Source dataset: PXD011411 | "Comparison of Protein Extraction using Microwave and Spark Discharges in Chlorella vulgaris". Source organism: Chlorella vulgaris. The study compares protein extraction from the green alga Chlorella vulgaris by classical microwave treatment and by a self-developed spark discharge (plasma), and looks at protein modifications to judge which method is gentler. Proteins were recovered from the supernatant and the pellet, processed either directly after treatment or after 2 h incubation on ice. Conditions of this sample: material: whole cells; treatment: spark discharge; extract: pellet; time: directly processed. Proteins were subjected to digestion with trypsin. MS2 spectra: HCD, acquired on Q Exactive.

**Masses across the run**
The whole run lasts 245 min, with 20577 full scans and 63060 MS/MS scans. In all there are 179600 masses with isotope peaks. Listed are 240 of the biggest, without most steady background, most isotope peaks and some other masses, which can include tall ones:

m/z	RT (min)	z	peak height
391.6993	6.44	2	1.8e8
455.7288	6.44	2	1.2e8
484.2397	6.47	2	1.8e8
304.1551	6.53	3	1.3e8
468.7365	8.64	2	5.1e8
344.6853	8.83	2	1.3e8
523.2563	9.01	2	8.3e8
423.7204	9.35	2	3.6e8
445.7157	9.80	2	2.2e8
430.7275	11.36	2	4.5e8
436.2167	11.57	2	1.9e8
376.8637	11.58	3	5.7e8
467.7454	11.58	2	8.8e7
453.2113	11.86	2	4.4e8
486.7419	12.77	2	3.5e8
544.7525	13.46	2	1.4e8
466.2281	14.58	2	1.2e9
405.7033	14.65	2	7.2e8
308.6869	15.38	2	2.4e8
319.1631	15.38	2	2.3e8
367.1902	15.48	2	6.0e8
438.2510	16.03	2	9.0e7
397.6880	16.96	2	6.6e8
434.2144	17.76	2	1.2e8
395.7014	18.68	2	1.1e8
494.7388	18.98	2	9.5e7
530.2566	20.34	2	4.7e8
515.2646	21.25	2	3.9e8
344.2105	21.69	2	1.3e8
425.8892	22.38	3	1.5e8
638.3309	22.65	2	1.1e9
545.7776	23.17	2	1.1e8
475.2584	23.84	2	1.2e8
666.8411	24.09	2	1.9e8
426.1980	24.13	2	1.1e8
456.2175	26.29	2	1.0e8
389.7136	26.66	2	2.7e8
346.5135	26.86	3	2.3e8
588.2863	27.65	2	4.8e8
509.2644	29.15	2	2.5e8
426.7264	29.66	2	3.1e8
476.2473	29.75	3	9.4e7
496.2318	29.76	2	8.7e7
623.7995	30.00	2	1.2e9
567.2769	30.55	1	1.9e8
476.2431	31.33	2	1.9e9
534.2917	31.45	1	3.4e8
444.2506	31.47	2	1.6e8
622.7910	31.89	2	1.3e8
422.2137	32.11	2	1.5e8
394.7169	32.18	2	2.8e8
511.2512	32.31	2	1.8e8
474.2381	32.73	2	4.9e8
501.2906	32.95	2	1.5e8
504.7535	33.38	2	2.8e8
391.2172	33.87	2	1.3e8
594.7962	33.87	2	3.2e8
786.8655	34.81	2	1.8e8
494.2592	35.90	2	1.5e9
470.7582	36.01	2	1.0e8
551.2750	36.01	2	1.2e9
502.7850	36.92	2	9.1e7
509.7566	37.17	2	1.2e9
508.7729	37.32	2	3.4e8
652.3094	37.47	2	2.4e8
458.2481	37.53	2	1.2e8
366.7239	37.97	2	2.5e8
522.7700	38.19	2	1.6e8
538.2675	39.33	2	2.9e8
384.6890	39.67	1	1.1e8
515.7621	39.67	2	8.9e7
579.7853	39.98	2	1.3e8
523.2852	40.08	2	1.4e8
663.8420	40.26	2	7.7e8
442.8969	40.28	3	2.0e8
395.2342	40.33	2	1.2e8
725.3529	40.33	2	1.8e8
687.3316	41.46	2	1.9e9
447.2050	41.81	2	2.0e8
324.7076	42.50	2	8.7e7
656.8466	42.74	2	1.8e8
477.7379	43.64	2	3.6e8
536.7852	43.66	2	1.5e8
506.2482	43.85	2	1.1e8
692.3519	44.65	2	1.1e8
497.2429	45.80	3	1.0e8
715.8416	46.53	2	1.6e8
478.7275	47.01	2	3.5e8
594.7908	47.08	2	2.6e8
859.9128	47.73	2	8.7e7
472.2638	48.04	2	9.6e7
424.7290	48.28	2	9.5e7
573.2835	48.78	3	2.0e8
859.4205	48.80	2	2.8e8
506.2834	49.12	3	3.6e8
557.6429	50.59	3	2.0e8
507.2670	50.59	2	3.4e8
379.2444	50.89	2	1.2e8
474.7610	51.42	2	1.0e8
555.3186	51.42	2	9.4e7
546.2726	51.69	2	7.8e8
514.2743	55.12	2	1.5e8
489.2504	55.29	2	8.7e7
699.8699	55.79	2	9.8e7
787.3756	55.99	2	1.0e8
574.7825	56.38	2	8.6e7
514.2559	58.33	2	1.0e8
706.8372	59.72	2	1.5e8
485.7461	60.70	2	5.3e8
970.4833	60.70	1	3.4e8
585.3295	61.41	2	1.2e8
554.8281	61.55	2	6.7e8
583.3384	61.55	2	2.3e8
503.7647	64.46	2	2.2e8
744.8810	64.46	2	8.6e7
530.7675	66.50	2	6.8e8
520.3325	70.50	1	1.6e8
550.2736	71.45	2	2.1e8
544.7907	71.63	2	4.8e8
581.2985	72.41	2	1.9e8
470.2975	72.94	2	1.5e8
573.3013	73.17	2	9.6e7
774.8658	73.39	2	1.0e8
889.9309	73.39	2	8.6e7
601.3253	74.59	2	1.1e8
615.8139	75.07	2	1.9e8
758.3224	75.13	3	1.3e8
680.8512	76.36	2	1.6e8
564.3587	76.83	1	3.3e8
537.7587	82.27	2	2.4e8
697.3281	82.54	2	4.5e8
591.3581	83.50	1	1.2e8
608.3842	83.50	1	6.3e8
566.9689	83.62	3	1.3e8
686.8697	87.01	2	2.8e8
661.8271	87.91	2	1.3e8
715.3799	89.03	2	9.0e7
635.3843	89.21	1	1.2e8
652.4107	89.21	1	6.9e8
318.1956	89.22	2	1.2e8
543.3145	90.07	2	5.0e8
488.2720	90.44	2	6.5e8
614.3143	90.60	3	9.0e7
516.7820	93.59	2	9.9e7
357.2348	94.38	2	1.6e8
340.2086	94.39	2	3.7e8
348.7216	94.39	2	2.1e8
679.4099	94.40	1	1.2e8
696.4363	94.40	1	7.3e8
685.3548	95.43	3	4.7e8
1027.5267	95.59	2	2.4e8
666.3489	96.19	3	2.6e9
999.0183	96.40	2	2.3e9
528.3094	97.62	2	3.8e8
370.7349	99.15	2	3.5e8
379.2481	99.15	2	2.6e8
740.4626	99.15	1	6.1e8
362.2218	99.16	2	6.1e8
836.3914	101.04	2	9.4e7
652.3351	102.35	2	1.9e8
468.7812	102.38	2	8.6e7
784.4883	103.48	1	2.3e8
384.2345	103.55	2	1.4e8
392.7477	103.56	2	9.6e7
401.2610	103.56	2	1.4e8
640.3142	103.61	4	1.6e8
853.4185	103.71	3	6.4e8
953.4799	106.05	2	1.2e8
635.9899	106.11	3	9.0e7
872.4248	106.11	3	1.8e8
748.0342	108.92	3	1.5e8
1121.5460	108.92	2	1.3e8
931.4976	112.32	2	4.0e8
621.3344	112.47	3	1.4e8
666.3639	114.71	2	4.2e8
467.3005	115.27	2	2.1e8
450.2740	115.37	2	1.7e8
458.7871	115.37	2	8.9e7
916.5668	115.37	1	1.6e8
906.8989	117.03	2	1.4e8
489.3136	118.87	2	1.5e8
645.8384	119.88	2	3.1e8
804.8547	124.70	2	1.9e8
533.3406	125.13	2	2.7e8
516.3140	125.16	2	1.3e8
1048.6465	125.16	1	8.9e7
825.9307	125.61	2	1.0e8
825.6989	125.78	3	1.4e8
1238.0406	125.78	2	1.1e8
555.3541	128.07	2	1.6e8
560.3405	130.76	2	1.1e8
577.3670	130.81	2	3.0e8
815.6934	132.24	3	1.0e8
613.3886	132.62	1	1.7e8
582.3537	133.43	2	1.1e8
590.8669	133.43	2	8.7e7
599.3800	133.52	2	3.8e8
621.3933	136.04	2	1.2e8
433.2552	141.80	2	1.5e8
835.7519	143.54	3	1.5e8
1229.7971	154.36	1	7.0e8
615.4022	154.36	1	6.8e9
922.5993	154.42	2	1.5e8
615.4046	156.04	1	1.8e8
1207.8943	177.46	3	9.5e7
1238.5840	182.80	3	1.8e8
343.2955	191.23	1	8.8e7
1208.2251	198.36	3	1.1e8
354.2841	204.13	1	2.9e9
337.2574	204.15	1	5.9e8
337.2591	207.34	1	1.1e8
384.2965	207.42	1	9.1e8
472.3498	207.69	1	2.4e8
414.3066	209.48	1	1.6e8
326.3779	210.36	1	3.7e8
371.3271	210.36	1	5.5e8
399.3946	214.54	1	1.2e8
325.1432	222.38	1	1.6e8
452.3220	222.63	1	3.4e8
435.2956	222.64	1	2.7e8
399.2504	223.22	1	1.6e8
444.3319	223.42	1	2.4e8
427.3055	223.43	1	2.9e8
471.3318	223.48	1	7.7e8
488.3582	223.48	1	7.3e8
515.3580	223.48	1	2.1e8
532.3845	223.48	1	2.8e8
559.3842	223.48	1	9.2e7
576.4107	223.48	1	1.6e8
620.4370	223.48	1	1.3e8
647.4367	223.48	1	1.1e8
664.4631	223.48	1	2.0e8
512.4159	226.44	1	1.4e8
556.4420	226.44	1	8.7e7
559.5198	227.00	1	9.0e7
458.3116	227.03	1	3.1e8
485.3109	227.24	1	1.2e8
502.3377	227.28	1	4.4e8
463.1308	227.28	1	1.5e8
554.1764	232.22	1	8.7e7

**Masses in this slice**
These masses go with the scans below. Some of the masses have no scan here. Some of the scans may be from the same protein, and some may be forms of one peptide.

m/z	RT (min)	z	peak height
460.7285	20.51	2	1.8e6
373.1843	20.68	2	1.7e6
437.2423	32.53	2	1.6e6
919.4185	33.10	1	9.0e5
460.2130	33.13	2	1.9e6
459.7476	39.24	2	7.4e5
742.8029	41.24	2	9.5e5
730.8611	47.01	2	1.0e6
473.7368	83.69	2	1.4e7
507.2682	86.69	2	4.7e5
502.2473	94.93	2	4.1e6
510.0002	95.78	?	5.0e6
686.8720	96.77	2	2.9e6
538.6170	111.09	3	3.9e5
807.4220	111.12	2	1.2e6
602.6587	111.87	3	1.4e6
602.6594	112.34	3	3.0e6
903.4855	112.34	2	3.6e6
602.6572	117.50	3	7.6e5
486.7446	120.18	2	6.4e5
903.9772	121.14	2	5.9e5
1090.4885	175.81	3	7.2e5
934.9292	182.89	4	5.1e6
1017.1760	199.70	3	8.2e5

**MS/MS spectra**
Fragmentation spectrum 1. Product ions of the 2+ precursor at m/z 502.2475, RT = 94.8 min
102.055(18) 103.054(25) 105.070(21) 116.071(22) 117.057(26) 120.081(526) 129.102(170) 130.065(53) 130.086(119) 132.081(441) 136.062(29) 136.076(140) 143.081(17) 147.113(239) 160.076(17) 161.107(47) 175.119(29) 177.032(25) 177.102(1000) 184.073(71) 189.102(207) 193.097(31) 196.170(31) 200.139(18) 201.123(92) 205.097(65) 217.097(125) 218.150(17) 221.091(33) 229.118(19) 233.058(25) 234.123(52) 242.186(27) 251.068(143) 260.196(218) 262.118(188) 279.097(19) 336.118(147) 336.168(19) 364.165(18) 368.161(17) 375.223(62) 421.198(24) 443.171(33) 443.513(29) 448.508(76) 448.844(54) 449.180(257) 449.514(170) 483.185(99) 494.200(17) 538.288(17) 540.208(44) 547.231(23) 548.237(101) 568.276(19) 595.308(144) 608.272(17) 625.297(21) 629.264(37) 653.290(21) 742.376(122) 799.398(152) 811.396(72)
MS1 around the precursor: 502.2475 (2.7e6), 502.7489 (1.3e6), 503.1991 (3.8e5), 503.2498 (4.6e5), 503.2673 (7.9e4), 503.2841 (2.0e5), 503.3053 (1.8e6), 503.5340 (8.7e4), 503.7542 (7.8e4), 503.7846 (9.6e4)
Assignments: 147.113: y1 | 260.196: y2 | 375.223: y3 | 538.288: y4 | 595.308: y5 | 742.376: y6 | 799.398: y7 | 205.097: b1 | 262.118: b2 | 129.102: y1-H2O | 130.086: y1-NH3 | 242.186: y2-H2O | 177.102: a1 | 234.123: a2 | 193.097: GY-CO internal | 201.123: DI-CO internal | 221.091: GY internal | 229.118: DI internal | 279.097: YD internal | 336.118: GYD internal | 368.161: FGY internal | 483.185: FGYD internal | 120.081: imm(F) | 136.076: imm(Y)
First choice: (cam)-FGFGYDIK [85%]
Protein: Uncharacterized protein (D9Q98_002867, A0A9D4TUC4)

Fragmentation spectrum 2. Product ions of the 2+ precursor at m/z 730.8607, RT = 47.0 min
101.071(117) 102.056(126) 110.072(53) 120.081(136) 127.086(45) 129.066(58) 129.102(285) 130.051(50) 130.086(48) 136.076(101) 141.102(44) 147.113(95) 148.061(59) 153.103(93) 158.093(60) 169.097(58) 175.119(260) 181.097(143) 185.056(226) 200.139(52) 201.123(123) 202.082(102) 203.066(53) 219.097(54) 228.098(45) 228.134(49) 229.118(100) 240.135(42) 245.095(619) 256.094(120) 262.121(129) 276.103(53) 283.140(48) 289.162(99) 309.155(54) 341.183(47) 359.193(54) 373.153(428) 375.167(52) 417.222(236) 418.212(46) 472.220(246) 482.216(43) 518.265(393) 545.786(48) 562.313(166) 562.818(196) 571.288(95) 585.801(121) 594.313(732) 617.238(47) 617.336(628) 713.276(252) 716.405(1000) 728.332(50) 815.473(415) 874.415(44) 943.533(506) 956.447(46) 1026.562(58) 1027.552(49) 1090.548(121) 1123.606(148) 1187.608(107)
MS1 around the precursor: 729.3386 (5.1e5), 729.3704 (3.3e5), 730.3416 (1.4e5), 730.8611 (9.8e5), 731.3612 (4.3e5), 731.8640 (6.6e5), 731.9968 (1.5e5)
Assignments: 175.119: y1 | 289.162: y3 | 417.222: y5 | 518.265: y6 | 617.336: y7 | 716.405: y8 | 815.473: y9 | 943.533: y10 | 545.786: y11++ | 594.313: y12++ | 203.066: b2 | 158.093: y1-NH3 | 1026.562: y11-CH4SO | 562.313: y12-CH4SO++ | 585.801: y12-NH3++ | 185.056: b2-H2O | 256.094: b3-H2O | 129.066: GA internal | 141.102: AP-CO internal | 169.097: AP internal | 200.139: QV-CO internal | 201.123: VT internal | 228.134: QV internal | 245.095: PM(ox) internal | 276.103: M(ox)Q internal | 373.153: PM(ox)Q internal | 375.167: M(ox)QV internal | 472.220: PM(ox)QV internal | 571.288: PM(ox)QVV internal | 101.071: imm(Q) | 562.818: y12-CH4SO++ isotope
First choice: DSAPM(ox)QVVVTGAGGR [99%]
Protein: NAD(P)-binding domain-containing protein (D9Q98_007535, A0A9D4YVP2)

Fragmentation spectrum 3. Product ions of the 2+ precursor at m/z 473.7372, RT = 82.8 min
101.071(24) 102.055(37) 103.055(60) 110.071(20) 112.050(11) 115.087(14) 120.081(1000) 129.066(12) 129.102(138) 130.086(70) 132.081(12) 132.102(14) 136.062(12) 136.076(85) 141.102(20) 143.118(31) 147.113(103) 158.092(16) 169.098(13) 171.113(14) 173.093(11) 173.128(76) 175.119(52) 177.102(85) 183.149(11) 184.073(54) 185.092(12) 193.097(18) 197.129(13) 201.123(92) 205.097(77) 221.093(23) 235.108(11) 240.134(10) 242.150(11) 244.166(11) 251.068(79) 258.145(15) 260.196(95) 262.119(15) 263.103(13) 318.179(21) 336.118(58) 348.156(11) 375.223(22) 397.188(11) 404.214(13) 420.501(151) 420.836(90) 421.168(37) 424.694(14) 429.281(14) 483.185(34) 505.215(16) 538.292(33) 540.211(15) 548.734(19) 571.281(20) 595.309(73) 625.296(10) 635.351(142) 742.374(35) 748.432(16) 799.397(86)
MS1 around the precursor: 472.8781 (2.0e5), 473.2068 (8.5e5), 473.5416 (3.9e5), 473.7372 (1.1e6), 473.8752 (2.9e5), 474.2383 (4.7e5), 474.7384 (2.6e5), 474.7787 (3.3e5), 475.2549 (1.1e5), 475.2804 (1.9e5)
Relative to scan 1, this peptide measures about 57.02 Da lighter. The peaks in common include scan 1's y1, y2, y3, y4, y5, y6 and y7. Moved by the same mass: that scan's b2 to 205.097.
Assignments: 147.113: y1 | 260.196: y2 | 375.223: y3 | 538.292: y4 | 595.309: y5 | 742.374: y6 | 799.397: y7 | 205.097: b2 | 129.102: y1-H2O | 130.086: y1-NH3 | 177.102: a2 | 193.097: GY-CO internal | 221.093: GY internal | 262.119: GFG internal | 336.118: GYD internal | 483.185: FGYD internal | 120.081: imm(F) | 136.076: imm(Y)
First choice: FGFGYDIK [99%]
Protein: Uncharacterized protein (D9Q98_002867, A0A9D4TUC4)

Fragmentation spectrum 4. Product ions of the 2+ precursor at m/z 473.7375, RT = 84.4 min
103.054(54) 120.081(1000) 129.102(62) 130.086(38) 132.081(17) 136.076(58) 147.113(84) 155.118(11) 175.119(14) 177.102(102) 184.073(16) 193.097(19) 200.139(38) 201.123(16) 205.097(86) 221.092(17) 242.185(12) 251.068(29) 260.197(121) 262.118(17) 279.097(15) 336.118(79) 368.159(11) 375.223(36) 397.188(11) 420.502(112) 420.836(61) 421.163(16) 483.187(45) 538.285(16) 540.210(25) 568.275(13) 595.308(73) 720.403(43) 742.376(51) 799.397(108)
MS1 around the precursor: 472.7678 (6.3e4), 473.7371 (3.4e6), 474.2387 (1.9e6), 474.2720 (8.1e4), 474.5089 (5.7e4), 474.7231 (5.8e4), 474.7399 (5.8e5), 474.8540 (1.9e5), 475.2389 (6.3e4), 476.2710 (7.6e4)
The same precursor as scan 3, but 2 min later. The peaks in common include that scan's b2, y1, y2, y3, y4, y5, y6 and y7.
Assignments: 147.113: y1 | 260.197: y2 | 375.223: y3 | 538.285: y4 | 595.308: y5 | 742.376: y6 | 799.397: y7 | 205.097: b2 | 129.102: y1-H2O | 130.086: y1-NH3 | 242.185: y2-H2O | 177.102: a2 | 193.097: GY-CO internal | 221.092: GY internal | 262.118: GFG internal | 279.097: YD internal | 336.118: GYD internal | 368.159: FGY internal | 483.187: FGYD internal | 120.081: imm(F) | 136.076: imm(Y)
First choice: FGFGYDIK [99%]
Protein: Uncharacterized protein (D9Q98_002867, A0A9D4TUC4)

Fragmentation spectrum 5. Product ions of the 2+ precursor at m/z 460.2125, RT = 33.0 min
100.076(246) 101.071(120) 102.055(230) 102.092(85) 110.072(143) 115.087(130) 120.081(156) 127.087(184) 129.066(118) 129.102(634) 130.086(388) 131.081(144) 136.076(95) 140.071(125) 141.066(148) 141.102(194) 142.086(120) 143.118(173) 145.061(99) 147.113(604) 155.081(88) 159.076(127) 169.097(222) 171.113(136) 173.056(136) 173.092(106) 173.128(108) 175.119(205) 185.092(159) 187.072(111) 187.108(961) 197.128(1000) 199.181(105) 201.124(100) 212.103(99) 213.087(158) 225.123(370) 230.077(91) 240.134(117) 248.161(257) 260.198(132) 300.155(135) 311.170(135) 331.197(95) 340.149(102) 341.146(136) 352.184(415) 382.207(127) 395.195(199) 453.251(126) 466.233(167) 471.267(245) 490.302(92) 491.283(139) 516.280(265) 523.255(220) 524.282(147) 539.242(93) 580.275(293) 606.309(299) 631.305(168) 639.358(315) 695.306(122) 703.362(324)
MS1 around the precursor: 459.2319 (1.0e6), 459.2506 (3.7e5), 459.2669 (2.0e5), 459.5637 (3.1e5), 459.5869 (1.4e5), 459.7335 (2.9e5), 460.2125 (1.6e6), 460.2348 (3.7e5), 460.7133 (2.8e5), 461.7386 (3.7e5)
Assignments: 147.113: y1 | 248.161: y2 | 395.195: y3 | 466.233: y4 | 523.255: y5 | 580.275: y6 | 695.306: y7 | 225.123: b2 | 340.149: b3 | 129.102: y1-H2O | 130.086: y1-NH3 | 331.197: y3-CH4SO | 516.280: y6-CH4SO | 631.305: y7-CH4SO | 197.128: a2 | 230.077: DGG internal | 101.071: imm(Q)
First choice: (pyro)-QLDGGAM(ox)TK [99%]
Protein: Uncharacterized protein (D9Q98_002867, A0A9D4TUC4)

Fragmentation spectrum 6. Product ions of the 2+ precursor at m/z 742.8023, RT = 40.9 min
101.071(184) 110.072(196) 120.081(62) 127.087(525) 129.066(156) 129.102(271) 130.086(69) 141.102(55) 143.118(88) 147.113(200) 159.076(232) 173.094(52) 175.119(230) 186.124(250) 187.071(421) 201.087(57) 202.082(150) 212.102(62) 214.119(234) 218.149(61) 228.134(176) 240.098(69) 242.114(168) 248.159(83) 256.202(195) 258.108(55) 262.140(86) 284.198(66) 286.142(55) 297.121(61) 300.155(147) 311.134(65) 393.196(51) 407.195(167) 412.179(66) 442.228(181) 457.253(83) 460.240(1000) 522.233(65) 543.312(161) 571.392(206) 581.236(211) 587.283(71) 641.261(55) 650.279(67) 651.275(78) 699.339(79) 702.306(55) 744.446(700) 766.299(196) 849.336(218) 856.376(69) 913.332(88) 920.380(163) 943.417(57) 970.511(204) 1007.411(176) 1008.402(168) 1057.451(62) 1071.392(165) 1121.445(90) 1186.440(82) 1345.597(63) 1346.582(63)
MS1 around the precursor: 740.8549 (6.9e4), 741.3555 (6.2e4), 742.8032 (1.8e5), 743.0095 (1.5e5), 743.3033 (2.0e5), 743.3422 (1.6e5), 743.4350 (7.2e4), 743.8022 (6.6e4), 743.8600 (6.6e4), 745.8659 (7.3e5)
Assignments: 175.119: y1 | 393.196: y3 | 522.233: y4 | 651.275: y5 | 766.299: y6 | 913.332: y7 | 1071.392: y9 | 187.071: b2 | 300.155: b3 | 702.306: y6-CH4SO | 849.336: y7-CH4SO | 920.380: y8-CH4SO | 1007.411: y9-CH4SO | 1121.445: y10-CH4SO | 641.261: y11-NH3++ | 159.076: a2
First choice: DALNSAM(ox)DEEM(ox)AR [99%]
Protein: Pyruvate dehydrogenase E1 component subunit beta (D9Q98_001705, A0A9D4Z0I6)

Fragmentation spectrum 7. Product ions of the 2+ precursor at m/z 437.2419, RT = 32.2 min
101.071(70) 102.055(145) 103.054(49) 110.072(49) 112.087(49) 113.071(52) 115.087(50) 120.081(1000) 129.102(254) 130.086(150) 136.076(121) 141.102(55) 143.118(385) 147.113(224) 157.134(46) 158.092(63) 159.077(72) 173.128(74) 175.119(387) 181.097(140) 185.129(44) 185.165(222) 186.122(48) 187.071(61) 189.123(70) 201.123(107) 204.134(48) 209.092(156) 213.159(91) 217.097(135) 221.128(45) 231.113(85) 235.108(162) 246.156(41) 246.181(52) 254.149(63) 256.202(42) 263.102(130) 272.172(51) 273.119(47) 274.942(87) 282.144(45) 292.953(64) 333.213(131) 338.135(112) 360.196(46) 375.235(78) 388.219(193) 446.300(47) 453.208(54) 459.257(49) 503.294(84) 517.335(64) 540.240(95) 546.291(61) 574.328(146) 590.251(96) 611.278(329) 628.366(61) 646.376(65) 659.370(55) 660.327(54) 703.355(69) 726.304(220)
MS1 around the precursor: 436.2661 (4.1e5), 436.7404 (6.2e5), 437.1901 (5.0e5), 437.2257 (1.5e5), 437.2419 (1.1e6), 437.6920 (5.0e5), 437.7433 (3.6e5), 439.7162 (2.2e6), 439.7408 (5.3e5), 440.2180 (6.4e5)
Assignments: 147.113: y1 | 246.181: y2 | 333.213: y3 | 446.300: y4 | 517.335: y5 | 646.376: y6 | 129.102: y1-H2O | 130.086: y1-NH3 | 628.366: y6-H2O | 209.092: b2-H2O | 338.135: b3-H2O | 102.055: a1
First choice: EPEALSVK as its M+1 isotope [90%]
Probably co-isolated: FDASYDR (2+, m/z 437.19): 175.119: y1 | 263.102: b2 | 453.208: y3 | 540.240: y4 | 611.278: y5 | 726.304: y6

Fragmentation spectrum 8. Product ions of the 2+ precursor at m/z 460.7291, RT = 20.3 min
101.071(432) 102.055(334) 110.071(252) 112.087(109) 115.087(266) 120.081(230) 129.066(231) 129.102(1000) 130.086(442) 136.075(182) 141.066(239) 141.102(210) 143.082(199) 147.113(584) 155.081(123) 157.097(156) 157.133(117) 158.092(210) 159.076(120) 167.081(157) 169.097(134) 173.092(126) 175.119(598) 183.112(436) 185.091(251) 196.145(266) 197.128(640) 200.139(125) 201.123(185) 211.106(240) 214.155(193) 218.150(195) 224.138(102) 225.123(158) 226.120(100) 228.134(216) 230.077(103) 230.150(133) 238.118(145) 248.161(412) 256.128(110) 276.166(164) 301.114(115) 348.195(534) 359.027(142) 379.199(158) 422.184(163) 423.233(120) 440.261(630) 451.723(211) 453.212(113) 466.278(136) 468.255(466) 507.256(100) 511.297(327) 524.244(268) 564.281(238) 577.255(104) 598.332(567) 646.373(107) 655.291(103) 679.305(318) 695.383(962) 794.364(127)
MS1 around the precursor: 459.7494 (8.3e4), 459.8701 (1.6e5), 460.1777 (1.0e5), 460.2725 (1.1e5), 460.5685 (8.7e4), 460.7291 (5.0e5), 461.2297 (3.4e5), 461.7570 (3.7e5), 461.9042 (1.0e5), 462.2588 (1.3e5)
Assignments: 147.113: y1 | 248.161: y2 | 379.199: y3 | 507.256: y5 | 564.281: y6 | 679.305: y7 | 129.102: y1-H2O | 130.086: y1-NH3 | 230.150: y2-H2O | 224.138: b2-H2O | 225.123: b2-NH3 | 453.212: b5-H2O | 524.244: b6-H2O | 655.291: b7-H2O | 101.071: a1 | 214.155: a2 | 451.723: precursor-H2O++ | 230.077: DGG internal | 301.114: DGGA internal
First choice: QLDGGAMTK [99%]
Protein: Uncharacterized protein (D9Q98_002867, A0A9D4TUC4)

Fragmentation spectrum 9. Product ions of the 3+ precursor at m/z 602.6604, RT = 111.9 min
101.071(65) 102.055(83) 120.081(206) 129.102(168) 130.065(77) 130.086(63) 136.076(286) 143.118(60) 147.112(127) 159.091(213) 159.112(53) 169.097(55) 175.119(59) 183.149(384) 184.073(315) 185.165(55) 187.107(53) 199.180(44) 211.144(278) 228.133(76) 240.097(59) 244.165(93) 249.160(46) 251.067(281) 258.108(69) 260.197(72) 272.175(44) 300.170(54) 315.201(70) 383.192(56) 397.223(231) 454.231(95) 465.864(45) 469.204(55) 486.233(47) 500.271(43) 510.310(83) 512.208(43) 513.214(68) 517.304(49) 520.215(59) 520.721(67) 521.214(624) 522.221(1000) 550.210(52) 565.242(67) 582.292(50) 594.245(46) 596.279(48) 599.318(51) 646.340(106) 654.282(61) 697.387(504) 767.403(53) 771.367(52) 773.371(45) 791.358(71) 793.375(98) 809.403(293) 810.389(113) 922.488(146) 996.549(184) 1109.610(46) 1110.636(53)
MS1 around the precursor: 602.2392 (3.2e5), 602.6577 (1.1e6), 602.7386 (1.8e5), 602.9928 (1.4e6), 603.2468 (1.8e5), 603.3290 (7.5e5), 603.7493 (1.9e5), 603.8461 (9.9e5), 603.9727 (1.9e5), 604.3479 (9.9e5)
Assignments: 147.112: y1 | 260.197: y2 | 517.304: y4 | 646.340: y5 | 809.403: y6 | 922.488: y7 | 228.133: b2 | 486.233: b5 | 599.318: b6 | 129.102: y1-H2O | 130.086: y1-NH3 | 500.271: y4-NH3 | 469.204: b5-NH3 | 582.292: b6-NH3 | 767.403: b8-H2O | 101.071: imm(Q) | 102.055: imm(E) | 136.076: imm(Y)
First choice: LNNSGIVSVLYEQELK [99%]
Protein: Uncharacterized protein (D9Q98_002867, A0A9D4TUC4)

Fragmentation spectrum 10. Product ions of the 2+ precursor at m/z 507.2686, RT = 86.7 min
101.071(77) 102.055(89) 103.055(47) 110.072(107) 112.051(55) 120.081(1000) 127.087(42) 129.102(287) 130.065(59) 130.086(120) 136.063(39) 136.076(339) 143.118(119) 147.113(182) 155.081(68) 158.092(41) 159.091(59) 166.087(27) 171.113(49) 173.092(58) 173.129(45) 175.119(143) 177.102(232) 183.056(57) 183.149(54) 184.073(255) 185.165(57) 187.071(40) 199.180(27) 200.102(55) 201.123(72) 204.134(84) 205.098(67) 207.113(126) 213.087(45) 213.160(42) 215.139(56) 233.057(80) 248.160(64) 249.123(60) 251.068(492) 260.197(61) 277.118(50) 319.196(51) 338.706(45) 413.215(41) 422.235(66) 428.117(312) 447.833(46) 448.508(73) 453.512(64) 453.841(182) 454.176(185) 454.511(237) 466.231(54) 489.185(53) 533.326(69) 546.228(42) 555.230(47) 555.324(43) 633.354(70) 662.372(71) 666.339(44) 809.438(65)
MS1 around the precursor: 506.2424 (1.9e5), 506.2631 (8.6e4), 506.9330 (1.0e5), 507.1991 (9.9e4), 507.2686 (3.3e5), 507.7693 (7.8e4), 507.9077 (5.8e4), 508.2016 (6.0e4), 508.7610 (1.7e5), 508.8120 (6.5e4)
Assignments: 147.113: y1 | 248.160: y2 | 319.196: y3 | 533.326: y5 | 662.372: y6 | 809.438: y7 | 205.098: b2 | 129.102: y1-H2O | 130.086: y1-NH3 | 177.102: a2 | 102.055: imm(E) | 120.081: imm(F)
First choice: GFFETLATK [90%]
Protein: Coatomer subunit alpha (D9Q98_003766, A0A9D4TT68)

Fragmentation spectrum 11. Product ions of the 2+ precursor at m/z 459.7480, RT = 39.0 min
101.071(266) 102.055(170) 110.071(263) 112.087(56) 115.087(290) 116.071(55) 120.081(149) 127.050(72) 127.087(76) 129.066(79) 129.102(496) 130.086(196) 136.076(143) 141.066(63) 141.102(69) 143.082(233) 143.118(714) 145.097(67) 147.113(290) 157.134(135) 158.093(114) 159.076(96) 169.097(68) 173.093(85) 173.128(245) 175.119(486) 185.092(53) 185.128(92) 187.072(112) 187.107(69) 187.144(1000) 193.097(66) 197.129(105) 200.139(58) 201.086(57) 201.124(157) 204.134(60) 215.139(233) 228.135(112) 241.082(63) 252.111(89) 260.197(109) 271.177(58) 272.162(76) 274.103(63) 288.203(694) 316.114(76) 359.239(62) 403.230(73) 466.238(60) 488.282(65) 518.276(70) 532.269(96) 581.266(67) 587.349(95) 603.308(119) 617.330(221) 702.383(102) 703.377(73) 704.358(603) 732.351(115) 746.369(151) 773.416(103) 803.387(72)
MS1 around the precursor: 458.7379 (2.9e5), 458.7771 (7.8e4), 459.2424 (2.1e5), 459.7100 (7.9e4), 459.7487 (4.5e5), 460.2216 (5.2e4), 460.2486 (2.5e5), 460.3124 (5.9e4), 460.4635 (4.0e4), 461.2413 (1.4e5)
Assignments: 175.119: y1 | 288.203: y2 | 403.230: y3 | 532.269: y4 | 603.308: y5 | 704.358: y6 | 215.139: b2 | 158.093: y1-NH3 | 271.177: y2-NH3 | 197.129: b2-H2O | 187.144: a2 | 316.114: AED internal | 102.055: imm(E) | 112.087: imm(R-NH3)
First choice: TLTAEDIR [99%]
Protein: AAA+ ATPase domain-containing protein (D9Q98_006361, A0A9D4TK62)

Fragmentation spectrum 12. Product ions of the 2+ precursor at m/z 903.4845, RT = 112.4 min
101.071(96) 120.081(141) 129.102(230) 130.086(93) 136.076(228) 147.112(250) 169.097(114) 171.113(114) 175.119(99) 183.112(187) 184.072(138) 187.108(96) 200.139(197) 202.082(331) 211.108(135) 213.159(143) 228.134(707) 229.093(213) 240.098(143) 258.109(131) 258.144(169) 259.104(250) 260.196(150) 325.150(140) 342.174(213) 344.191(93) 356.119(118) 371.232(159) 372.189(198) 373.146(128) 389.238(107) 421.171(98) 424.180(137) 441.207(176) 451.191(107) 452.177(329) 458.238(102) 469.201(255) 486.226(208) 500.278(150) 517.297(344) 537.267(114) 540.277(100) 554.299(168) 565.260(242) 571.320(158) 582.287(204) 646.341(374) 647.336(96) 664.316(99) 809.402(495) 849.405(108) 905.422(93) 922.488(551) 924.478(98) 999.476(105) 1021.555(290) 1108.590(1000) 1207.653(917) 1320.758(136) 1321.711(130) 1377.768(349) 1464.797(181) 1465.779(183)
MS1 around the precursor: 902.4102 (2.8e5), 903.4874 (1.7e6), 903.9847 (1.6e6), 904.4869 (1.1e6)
Same neutral mass as scan 9, in a different charge state and at about the same time. The peaks in common include scan 9's b2, b5, y1, y2, y4, y5, y6 and y7.
Assignments: 147.112: y1 | 260.196: y2 | 389.238: y3 | 517.297: y4 | 646.341: y5 | 809.402: y6 | 922.488: y7 | 1021.555: y8 | 1108.590: y9 | 1207.653: y10 | 1377.768: y12 | 1464.797: y13 | 228.134: b2 | 342.174: b3 | 486.226: b5 | 129.102: y1-H2O | 130.086: y1-NH3 | 371.232: y3-H2O | 500.278: y4-NH3 | 211.108: b2-NH3 | 325.150: b3-NH3 | 469.201: b5-NH3 | 582.287: b6-NH3 | 200.139: a2 | 458.238: a5 | 169.097: VS-H2O internal | 171.113: GI internal | 184.072: NS-H2O internal | 187.108: VS internal | 202.082: NS internal | 213.159: IV internal | 229.093: NN internal | 240.098: EQ-H2O internal | 258.109: EQ internal | 258.144: SGI internal | 259.104: NSG internal | 372.189: NSGI internal | 373.146: NNSG internal | 421.171: YEQ internal | 101.071: imm(Q) | 136.076: imm(Y)
First choice: LNNSGIVSVLYEQELK [99%]
Protein: Uncharacterized protein (D9Q98_002867, A0A9D4TUC4)

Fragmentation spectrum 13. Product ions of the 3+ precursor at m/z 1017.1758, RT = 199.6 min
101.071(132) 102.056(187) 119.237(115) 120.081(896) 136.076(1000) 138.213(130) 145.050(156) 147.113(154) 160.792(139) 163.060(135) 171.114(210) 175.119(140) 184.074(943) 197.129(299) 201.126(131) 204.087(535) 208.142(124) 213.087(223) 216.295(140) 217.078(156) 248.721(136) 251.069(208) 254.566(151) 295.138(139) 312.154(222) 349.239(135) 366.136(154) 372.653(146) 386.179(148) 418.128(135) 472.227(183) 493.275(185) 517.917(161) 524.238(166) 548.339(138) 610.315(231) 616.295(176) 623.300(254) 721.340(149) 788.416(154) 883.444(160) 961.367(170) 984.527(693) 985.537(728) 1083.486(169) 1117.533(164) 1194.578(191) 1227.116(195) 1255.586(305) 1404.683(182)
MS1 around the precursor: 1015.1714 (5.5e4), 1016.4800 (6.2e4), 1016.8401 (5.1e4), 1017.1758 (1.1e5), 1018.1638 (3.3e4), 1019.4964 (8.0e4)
Assignments: 147.113: y1 | 788.416: y7 | 984.527: y9 | 1404.683: y13 | 213.087: b2 | 524.238: b5 | 623.300: b6 | 883.444: b8 | 1255.586: b11 | 312.154: DPV internal | 101.071: imm(Q) | 102.056: imm(E) | 120.081: imm(F) | 136.076: imm(Y) | 985.537: y9 isotope
First choice: DPDPVVFLENEILYGESFPVDQAVLDK as its M+1 isotope [90%]
Protein: Pyruvate dehydrogenase E1 component subunit beta (D9Q98_001705, A0A9D4Z0I6)

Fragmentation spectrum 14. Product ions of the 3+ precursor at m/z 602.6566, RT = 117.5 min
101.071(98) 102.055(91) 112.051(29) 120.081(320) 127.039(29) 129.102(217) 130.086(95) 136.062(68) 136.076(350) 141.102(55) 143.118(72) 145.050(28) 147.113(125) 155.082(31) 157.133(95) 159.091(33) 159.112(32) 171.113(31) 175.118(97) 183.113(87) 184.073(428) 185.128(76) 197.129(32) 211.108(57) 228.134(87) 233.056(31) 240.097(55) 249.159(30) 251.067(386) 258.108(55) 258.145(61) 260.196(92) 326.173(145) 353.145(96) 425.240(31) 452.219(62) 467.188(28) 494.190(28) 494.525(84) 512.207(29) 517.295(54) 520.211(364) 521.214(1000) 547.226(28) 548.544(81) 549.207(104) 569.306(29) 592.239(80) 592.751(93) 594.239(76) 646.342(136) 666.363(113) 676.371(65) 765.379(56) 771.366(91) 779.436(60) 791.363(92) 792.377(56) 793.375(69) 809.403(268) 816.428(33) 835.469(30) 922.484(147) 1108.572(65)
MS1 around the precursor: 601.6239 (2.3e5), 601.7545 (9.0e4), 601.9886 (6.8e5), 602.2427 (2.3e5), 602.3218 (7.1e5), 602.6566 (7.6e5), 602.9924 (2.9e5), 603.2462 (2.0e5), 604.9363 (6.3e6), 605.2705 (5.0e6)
The same neutral mass as scan 12, at another charge, but 5 min later. The peaks in common include that scan's b2, y1, y2, y4, y5, y6, y7 and y9.
Assignments: 147.113: y1 | 260.196: y2 | 517.295: y4 | 646.342: y5 | 809.403: y6 | 922.484: y7 | 1108.572: y9 | 228.134: b2 | 129.102: y1-H2O | 130.086: y1-NH3 | 792.377: y6-NH3 | 211.108: b2-NH3 | 258.145: SGI internal | 101.071: imm(Q) | 102.055: imm(E) | 136.076: imm(Y)
First choice: LNNSGIVSVLYEQELK [99%]
Protein: Uncharacterized protein (D9Q98_002867, A0A9D4TUC4)

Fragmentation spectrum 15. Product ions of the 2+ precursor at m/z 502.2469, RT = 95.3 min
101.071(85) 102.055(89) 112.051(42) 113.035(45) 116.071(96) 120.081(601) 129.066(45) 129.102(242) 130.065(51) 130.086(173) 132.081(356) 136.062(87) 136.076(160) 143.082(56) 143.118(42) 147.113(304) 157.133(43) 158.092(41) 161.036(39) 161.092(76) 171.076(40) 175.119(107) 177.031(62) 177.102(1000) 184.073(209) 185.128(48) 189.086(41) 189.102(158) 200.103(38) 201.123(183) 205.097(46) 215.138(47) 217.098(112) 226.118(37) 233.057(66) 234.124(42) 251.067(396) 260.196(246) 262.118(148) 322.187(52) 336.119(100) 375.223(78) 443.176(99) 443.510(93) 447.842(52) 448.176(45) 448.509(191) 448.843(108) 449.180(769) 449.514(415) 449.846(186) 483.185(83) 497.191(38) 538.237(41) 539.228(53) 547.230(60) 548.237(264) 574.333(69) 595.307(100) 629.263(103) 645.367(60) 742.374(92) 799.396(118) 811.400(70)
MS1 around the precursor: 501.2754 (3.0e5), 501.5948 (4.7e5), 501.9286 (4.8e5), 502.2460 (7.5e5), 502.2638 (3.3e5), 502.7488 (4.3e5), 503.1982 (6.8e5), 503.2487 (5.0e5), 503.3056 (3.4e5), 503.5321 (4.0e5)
The same precursor as scan 1. Recurring here: that scan's b1, b2, y1, y2, y3, y5, y6 and y7.
Assignments: 147.113: y1 | 260.196: y2 | 375.223: y3 | 595.307: y5 | 742.374: y6 | 799.396: y7 | 205.097: b1 | 262.118: b2 | 129.102: y1-H2O | 130.086: y1-NH3 | 177.102: a1 | 234.124: a2 | 336.119: GYD internal | 483.185: FGYD internal | 120.081: imm(F) | 136.076: imm(Y)
First choice: (cam)-FGFGYDIK [90%]
Protein: Uncharacterized protein (D9Q98_002867, A0A9D4TUC4)

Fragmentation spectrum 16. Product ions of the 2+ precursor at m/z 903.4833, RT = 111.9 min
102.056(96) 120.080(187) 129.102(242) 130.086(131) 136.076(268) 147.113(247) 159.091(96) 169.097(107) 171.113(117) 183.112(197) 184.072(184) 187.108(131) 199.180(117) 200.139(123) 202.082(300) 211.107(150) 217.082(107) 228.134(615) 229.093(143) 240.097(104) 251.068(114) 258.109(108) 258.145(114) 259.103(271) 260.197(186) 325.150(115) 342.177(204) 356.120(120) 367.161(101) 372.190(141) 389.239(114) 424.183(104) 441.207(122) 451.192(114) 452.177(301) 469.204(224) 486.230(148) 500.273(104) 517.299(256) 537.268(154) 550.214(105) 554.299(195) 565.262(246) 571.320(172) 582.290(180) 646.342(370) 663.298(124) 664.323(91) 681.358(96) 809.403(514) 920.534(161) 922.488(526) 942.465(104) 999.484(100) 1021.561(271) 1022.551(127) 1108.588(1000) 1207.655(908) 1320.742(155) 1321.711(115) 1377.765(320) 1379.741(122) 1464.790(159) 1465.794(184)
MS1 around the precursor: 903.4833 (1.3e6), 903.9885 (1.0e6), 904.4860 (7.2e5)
Same precursor as scan 12. Recurring here: scan 12's y5, y6, y7, y8, y9, y10, y12 and y13.
Assignments: 147.113: y1 | 260.197: y2 | 389.239: y3 | 517.299: y4 | 646.342: y5 | 809.403: y6 | 922.488: y7 | 1021.561: y8 | 1108.588: y9 | 1207.655: y10 | 1320.742: y11 | 1377.765: y12 | 1464.790: y13 | 228.134: b2 | 342.177: b3 | 486.230: b5 | 129.102: y1-H2O | 130.086: y1-NH3 | 500.273: y4-NH3 | 211.107: b2-NH3 | 325.150: b3-NH3 | 469.204: b5-NH3 | 582.290: b6-NH3 | 681.358: b7-NH3 | 200.139: a2 | 169.097: VS-H2O internal | 171.113: GI internal | 184.072: NS-H2O internal | 187.108: VS internal | 202.082: NS internal | 229.093: NN internal | 240.097: EQ-H2O internal | 258.109: EQ internal | 258.145: SGI internal | 259.103: NSG internal | 372.190: NSGI internal | 550.214: YEQE internal | 102.056: imm(E) | 136.076: imm(Y) | 1465.794: y13 isotope
First choice: LNNSGIVSVLYEQELK [99%]
Protein: Uncharacterized protein (D9Q98_002867, A0A9D4TUC4)

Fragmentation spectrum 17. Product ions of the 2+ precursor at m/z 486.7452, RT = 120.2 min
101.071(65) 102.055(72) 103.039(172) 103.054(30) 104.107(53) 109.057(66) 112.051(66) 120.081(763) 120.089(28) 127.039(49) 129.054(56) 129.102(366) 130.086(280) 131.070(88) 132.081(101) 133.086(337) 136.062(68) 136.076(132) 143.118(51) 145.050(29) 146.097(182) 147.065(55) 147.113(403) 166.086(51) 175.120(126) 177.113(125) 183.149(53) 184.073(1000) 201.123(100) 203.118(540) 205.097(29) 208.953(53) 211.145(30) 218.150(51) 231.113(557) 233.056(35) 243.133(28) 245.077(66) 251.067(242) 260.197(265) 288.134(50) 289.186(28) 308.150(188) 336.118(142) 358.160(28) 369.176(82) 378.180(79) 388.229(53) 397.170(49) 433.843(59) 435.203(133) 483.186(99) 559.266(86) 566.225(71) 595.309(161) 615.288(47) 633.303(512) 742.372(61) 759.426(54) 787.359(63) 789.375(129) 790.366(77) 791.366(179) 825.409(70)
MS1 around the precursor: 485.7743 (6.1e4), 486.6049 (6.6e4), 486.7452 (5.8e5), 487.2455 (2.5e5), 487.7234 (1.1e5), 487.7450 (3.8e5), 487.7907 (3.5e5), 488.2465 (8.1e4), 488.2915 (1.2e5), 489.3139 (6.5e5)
Compared with scan 4, this peptide measures about 26.02 Da heavier. Shared peaks include scan 4's y1, y2, y5 and y6. Moved by the same mass: scan 4's b2 to 231.113.
Assignments: 147.113: y1 | 260.197: y2 | 595.309: y5 | 742.372: y6 | 231.113: b2 | 378.180: b3 | 435.203: b4 | 129.102: y1-H2O | 130.086: y1-NH3 | 146.097: a1 | 203.118: a2 | 336.118: GYD internal | 483.186: FGYD internal | 120.081: imm(F) | 136.076: imm(Y)
First choice: (+26)-FGFGYDIK [80%]
Protein: Uncharacterized protein (D9Q98_002867, A0A9D4TUC4), if the peptide is right

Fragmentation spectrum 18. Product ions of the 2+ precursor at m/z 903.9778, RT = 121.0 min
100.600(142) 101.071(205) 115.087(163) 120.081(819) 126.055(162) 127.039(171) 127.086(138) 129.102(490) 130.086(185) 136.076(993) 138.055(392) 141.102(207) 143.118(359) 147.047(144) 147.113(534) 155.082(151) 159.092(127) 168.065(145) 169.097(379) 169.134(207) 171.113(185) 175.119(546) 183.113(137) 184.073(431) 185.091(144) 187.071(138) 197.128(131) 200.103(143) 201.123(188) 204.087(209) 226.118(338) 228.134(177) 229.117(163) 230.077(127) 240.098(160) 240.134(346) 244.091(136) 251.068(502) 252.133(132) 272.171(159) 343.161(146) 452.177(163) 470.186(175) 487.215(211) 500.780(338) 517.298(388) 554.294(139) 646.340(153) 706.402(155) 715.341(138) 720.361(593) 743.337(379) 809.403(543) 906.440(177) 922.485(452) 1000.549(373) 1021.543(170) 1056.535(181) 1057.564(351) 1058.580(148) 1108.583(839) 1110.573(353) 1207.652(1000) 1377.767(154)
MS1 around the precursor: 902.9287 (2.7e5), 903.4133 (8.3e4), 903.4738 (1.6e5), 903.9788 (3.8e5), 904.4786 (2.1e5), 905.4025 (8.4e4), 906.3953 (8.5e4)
Against scan 9, the neutral mass is about 0.98 Da heavier. Shared peaks include that scan's y1, y4, y5, y6 and y7. Shifted by that mass: scan 9's b2 to 229.117, b5 to 487.215.
Assignments: 147.113: y1 | 517.298: y4 | 646.340: y5 | 809.403: y6 | 922.485: y7 | 1021.543: y8 | 1108.583: y9 | 1207.652: y10 | 1377.767: y12 | 229.117: b2 | 343.161: b3 | 487.215: b5 | 129.102: y1-H2O | 130.086: y1-NH3 | 470.186: b5-NH3 | 201.123: a2 | 101.071: imm(Q) | 136.076: imm(Y)
First choice: LN(deam)NSGIVSVLYEQELK [60%]; or LNN(deam)SGIVSVLYEQELK [40%]
Protein: Uncharacterized protein (D9Q98_002867, A0A9D4TUC4)

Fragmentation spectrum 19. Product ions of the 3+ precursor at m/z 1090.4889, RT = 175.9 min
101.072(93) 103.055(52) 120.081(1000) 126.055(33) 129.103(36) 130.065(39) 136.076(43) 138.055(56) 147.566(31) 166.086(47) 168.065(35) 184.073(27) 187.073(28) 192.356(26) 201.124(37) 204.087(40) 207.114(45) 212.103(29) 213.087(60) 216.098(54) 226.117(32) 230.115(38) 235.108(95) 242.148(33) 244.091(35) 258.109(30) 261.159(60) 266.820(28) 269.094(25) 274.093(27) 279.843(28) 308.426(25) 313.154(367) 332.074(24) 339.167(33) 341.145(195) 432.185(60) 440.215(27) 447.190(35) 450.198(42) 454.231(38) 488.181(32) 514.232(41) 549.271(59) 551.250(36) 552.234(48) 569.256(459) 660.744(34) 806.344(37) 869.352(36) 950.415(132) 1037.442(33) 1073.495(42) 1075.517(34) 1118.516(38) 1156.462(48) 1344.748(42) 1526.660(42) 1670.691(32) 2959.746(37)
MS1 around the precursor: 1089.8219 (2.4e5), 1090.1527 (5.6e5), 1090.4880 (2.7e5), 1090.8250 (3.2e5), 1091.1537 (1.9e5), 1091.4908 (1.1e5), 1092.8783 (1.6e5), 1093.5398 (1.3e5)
Assignments: 166.086: y1 | 313.154: y2 | 235.108: b2 | 450.198: b4 | 549.271: b5 | 950.415: b9 | 1118.516: b11 | 432.185: b4-H2O | 207.114: a2 | 187.073: GE internal | 212.103: QT-H2O internal | 213.087: PD internal | 216.098: SQ internal | 230.115: QT internal | 242.148: QL internal | 244.091: DQ internal | 258.109: QE internal | 261.159: IF internal | 341.145: PDQ internal | 447.190: PFSD internal | 454.231: PDQL internal | 569.256: PDQLD internal | 101.072: imm(Q) | 120.081: imm(F)
First choice: SFSQVSGQEPAPFSDM(ox)FQTGEPDQLDIFF as its M+2 isotope [85%]
Protein: Ribosomal protein S21 (D9Q98_000997, A0A9D4TZT3)

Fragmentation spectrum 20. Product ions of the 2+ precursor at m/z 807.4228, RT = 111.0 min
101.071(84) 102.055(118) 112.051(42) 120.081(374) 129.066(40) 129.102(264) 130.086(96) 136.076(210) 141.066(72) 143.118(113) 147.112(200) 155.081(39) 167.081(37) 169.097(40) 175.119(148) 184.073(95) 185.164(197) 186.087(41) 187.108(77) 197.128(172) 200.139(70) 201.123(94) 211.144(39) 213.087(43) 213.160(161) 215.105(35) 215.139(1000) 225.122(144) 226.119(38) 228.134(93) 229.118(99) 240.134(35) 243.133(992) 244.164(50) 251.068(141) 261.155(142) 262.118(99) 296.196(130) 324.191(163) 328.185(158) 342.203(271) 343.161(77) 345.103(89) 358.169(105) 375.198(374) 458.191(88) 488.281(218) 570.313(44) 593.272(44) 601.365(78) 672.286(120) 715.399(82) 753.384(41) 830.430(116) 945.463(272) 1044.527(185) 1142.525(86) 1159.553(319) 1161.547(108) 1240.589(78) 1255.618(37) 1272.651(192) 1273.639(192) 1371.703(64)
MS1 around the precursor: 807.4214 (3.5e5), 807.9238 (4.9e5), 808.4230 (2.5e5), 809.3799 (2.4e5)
Assignments: 147.112: y1 | 261.155: y2 | 375.198: y3 | 488.281: y4 | 601.365: y5 | 715.399: y6 | 830.430: y7 | 945.463: y8 | 1044.527: y9 | 1159.553: y10 | 1272.651: y11 | 1371.703: y12 | 243.133: b2 | 342.203: b3 | 570.313: b5 | 129.102: y1-H2O | 130.086: y1-NH3 | 358.169: y3-NH3 | 1142.525: y10-NH3 | 1255.618: y11-NH3 | 225.122: b2-H2O | 324.191: b3-H2O | 102.055: a1 | 215.139: a2 | 185.164: LV-CO internal | 200.139: NL-CO internal | 201.123: LD-CO internal | 213.160: LV internal | 228.134: NL internal | 229.118: LD internal | 328.185: VLD internal | 343.161: DNL internal | 345.103: DDN internal
First choice: ELVLDVDDNLINNK [99%]
Protein: NAD(P)-binding domain-containing protein (D9Q98_007535, A0A9D4YVP2)

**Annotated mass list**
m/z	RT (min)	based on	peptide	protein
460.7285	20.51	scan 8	QLDGGAMTK	Uncharacterized protein (A0A9D4TUC4)
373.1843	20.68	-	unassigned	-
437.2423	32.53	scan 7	EPEALSVK as its M+1 isotope	-
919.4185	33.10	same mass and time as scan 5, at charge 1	(pyro)-QLDGGAM(ox)TK	Uncharacterized protein (A0A9D4TUC4)
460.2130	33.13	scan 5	(pyro)-QLDGGAM(ox)TK	Uncharacterized protein (A0A9D4TUC4)
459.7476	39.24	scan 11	TLTAEDIR	AAA+ ATPase domain-containing protein (A0A9D4TK62)
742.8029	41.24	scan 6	DALNSAM(ox)DEEM(ox)AR	Pyruvate dehydrogenase E1 component subunit beta (A0A9D4Z0I6)
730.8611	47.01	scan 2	DSAPM(ox)QVVVTGAGGR	NAD(P)-binding domain-containing protein (A0A9D4YVP2)
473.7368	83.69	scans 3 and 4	FGFGYDIK	Uncharacterized protein (A0A9D4TUC4)
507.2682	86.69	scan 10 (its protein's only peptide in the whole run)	GFFETLATK	Coatomer subunit alpha (A0A9D4TT68) (rests on one peptide)
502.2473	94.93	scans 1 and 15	(cam)-FGFGYDIK	Uncharacterized protein (A0A9D4TUC4)
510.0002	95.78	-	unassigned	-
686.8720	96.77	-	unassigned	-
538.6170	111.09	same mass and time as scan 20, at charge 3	ELVLDVDDNLINNK	NAD(P)-binding domain-containing protein (A0A9D4YVP2)
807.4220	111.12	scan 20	ELVLDVDDNLINNK	NAD(P)-binding domain-containing protein (A0A9D4YVP2)
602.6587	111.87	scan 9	LNNSGIVSVLYEQELK	Uncharacterized protein (A0A9D4TUC4)
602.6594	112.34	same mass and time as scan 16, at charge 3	LNNSGIVSVLYEQELK	Uncharacterized protein (A0A9D4TUC4)
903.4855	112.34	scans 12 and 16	LNNSGIVSVLYEQELK	Uncharacterized protein (A0A9D4TUC4)
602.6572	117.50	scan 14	LNNSGIVSVLYEQELK	Uncharacterized protein (A0A9D4TUC4)
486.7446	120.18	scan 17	(+26)-FGFGYDIK (uncertain)	Uncharacterized protein (A0A9D4TUC4), if the peptide is right
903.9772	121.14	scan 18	LN(deam)NSGIVSVLYEQELK (site uncertain)	Uncharacterized protein (A0A9D4TUC4)
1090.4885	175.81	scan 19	SFSQVSGQEPAPFSDM(ox)FQTGEPDQLDIFF as its M+2 isotope	Ribosomal protein S21 (A0A9D4TZT3)
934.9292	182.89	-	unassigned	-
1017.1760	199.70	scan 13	DPDPVVFLENEILYGESFPVDQAVLDK as its M+1 isotope	Pyruvate dehydrogenase E1 component subunit beta (A0A9D4Z0I6)

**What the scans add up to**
- Scans 1, 3, 4, 5, 8, 9, 12, 14, 15, 16 and 18: 3 peptides of Uncharacterized protein (D9Q98_002867, A0A9D4TUC4). These scans cover residues 219-227, 230-245 and 267-274 of its 275 residues. Scan 17 may belong here too.
- Scans 2 and 20: 2 peptides of NAD(P)-binding domain-containing protein (D9Q98_007535, A0A9D4YVP2). These scans cover residues 9-23 and 210-223 of its 289 residues.
- Scans 6 and 13: 2 peptides of Pyruvate dehydrogenase E1 component subunit beta (D9Q98_001705, A0A9D4Z0I6). These scans cover residues 34-46 and 190-216 of its 355 residues.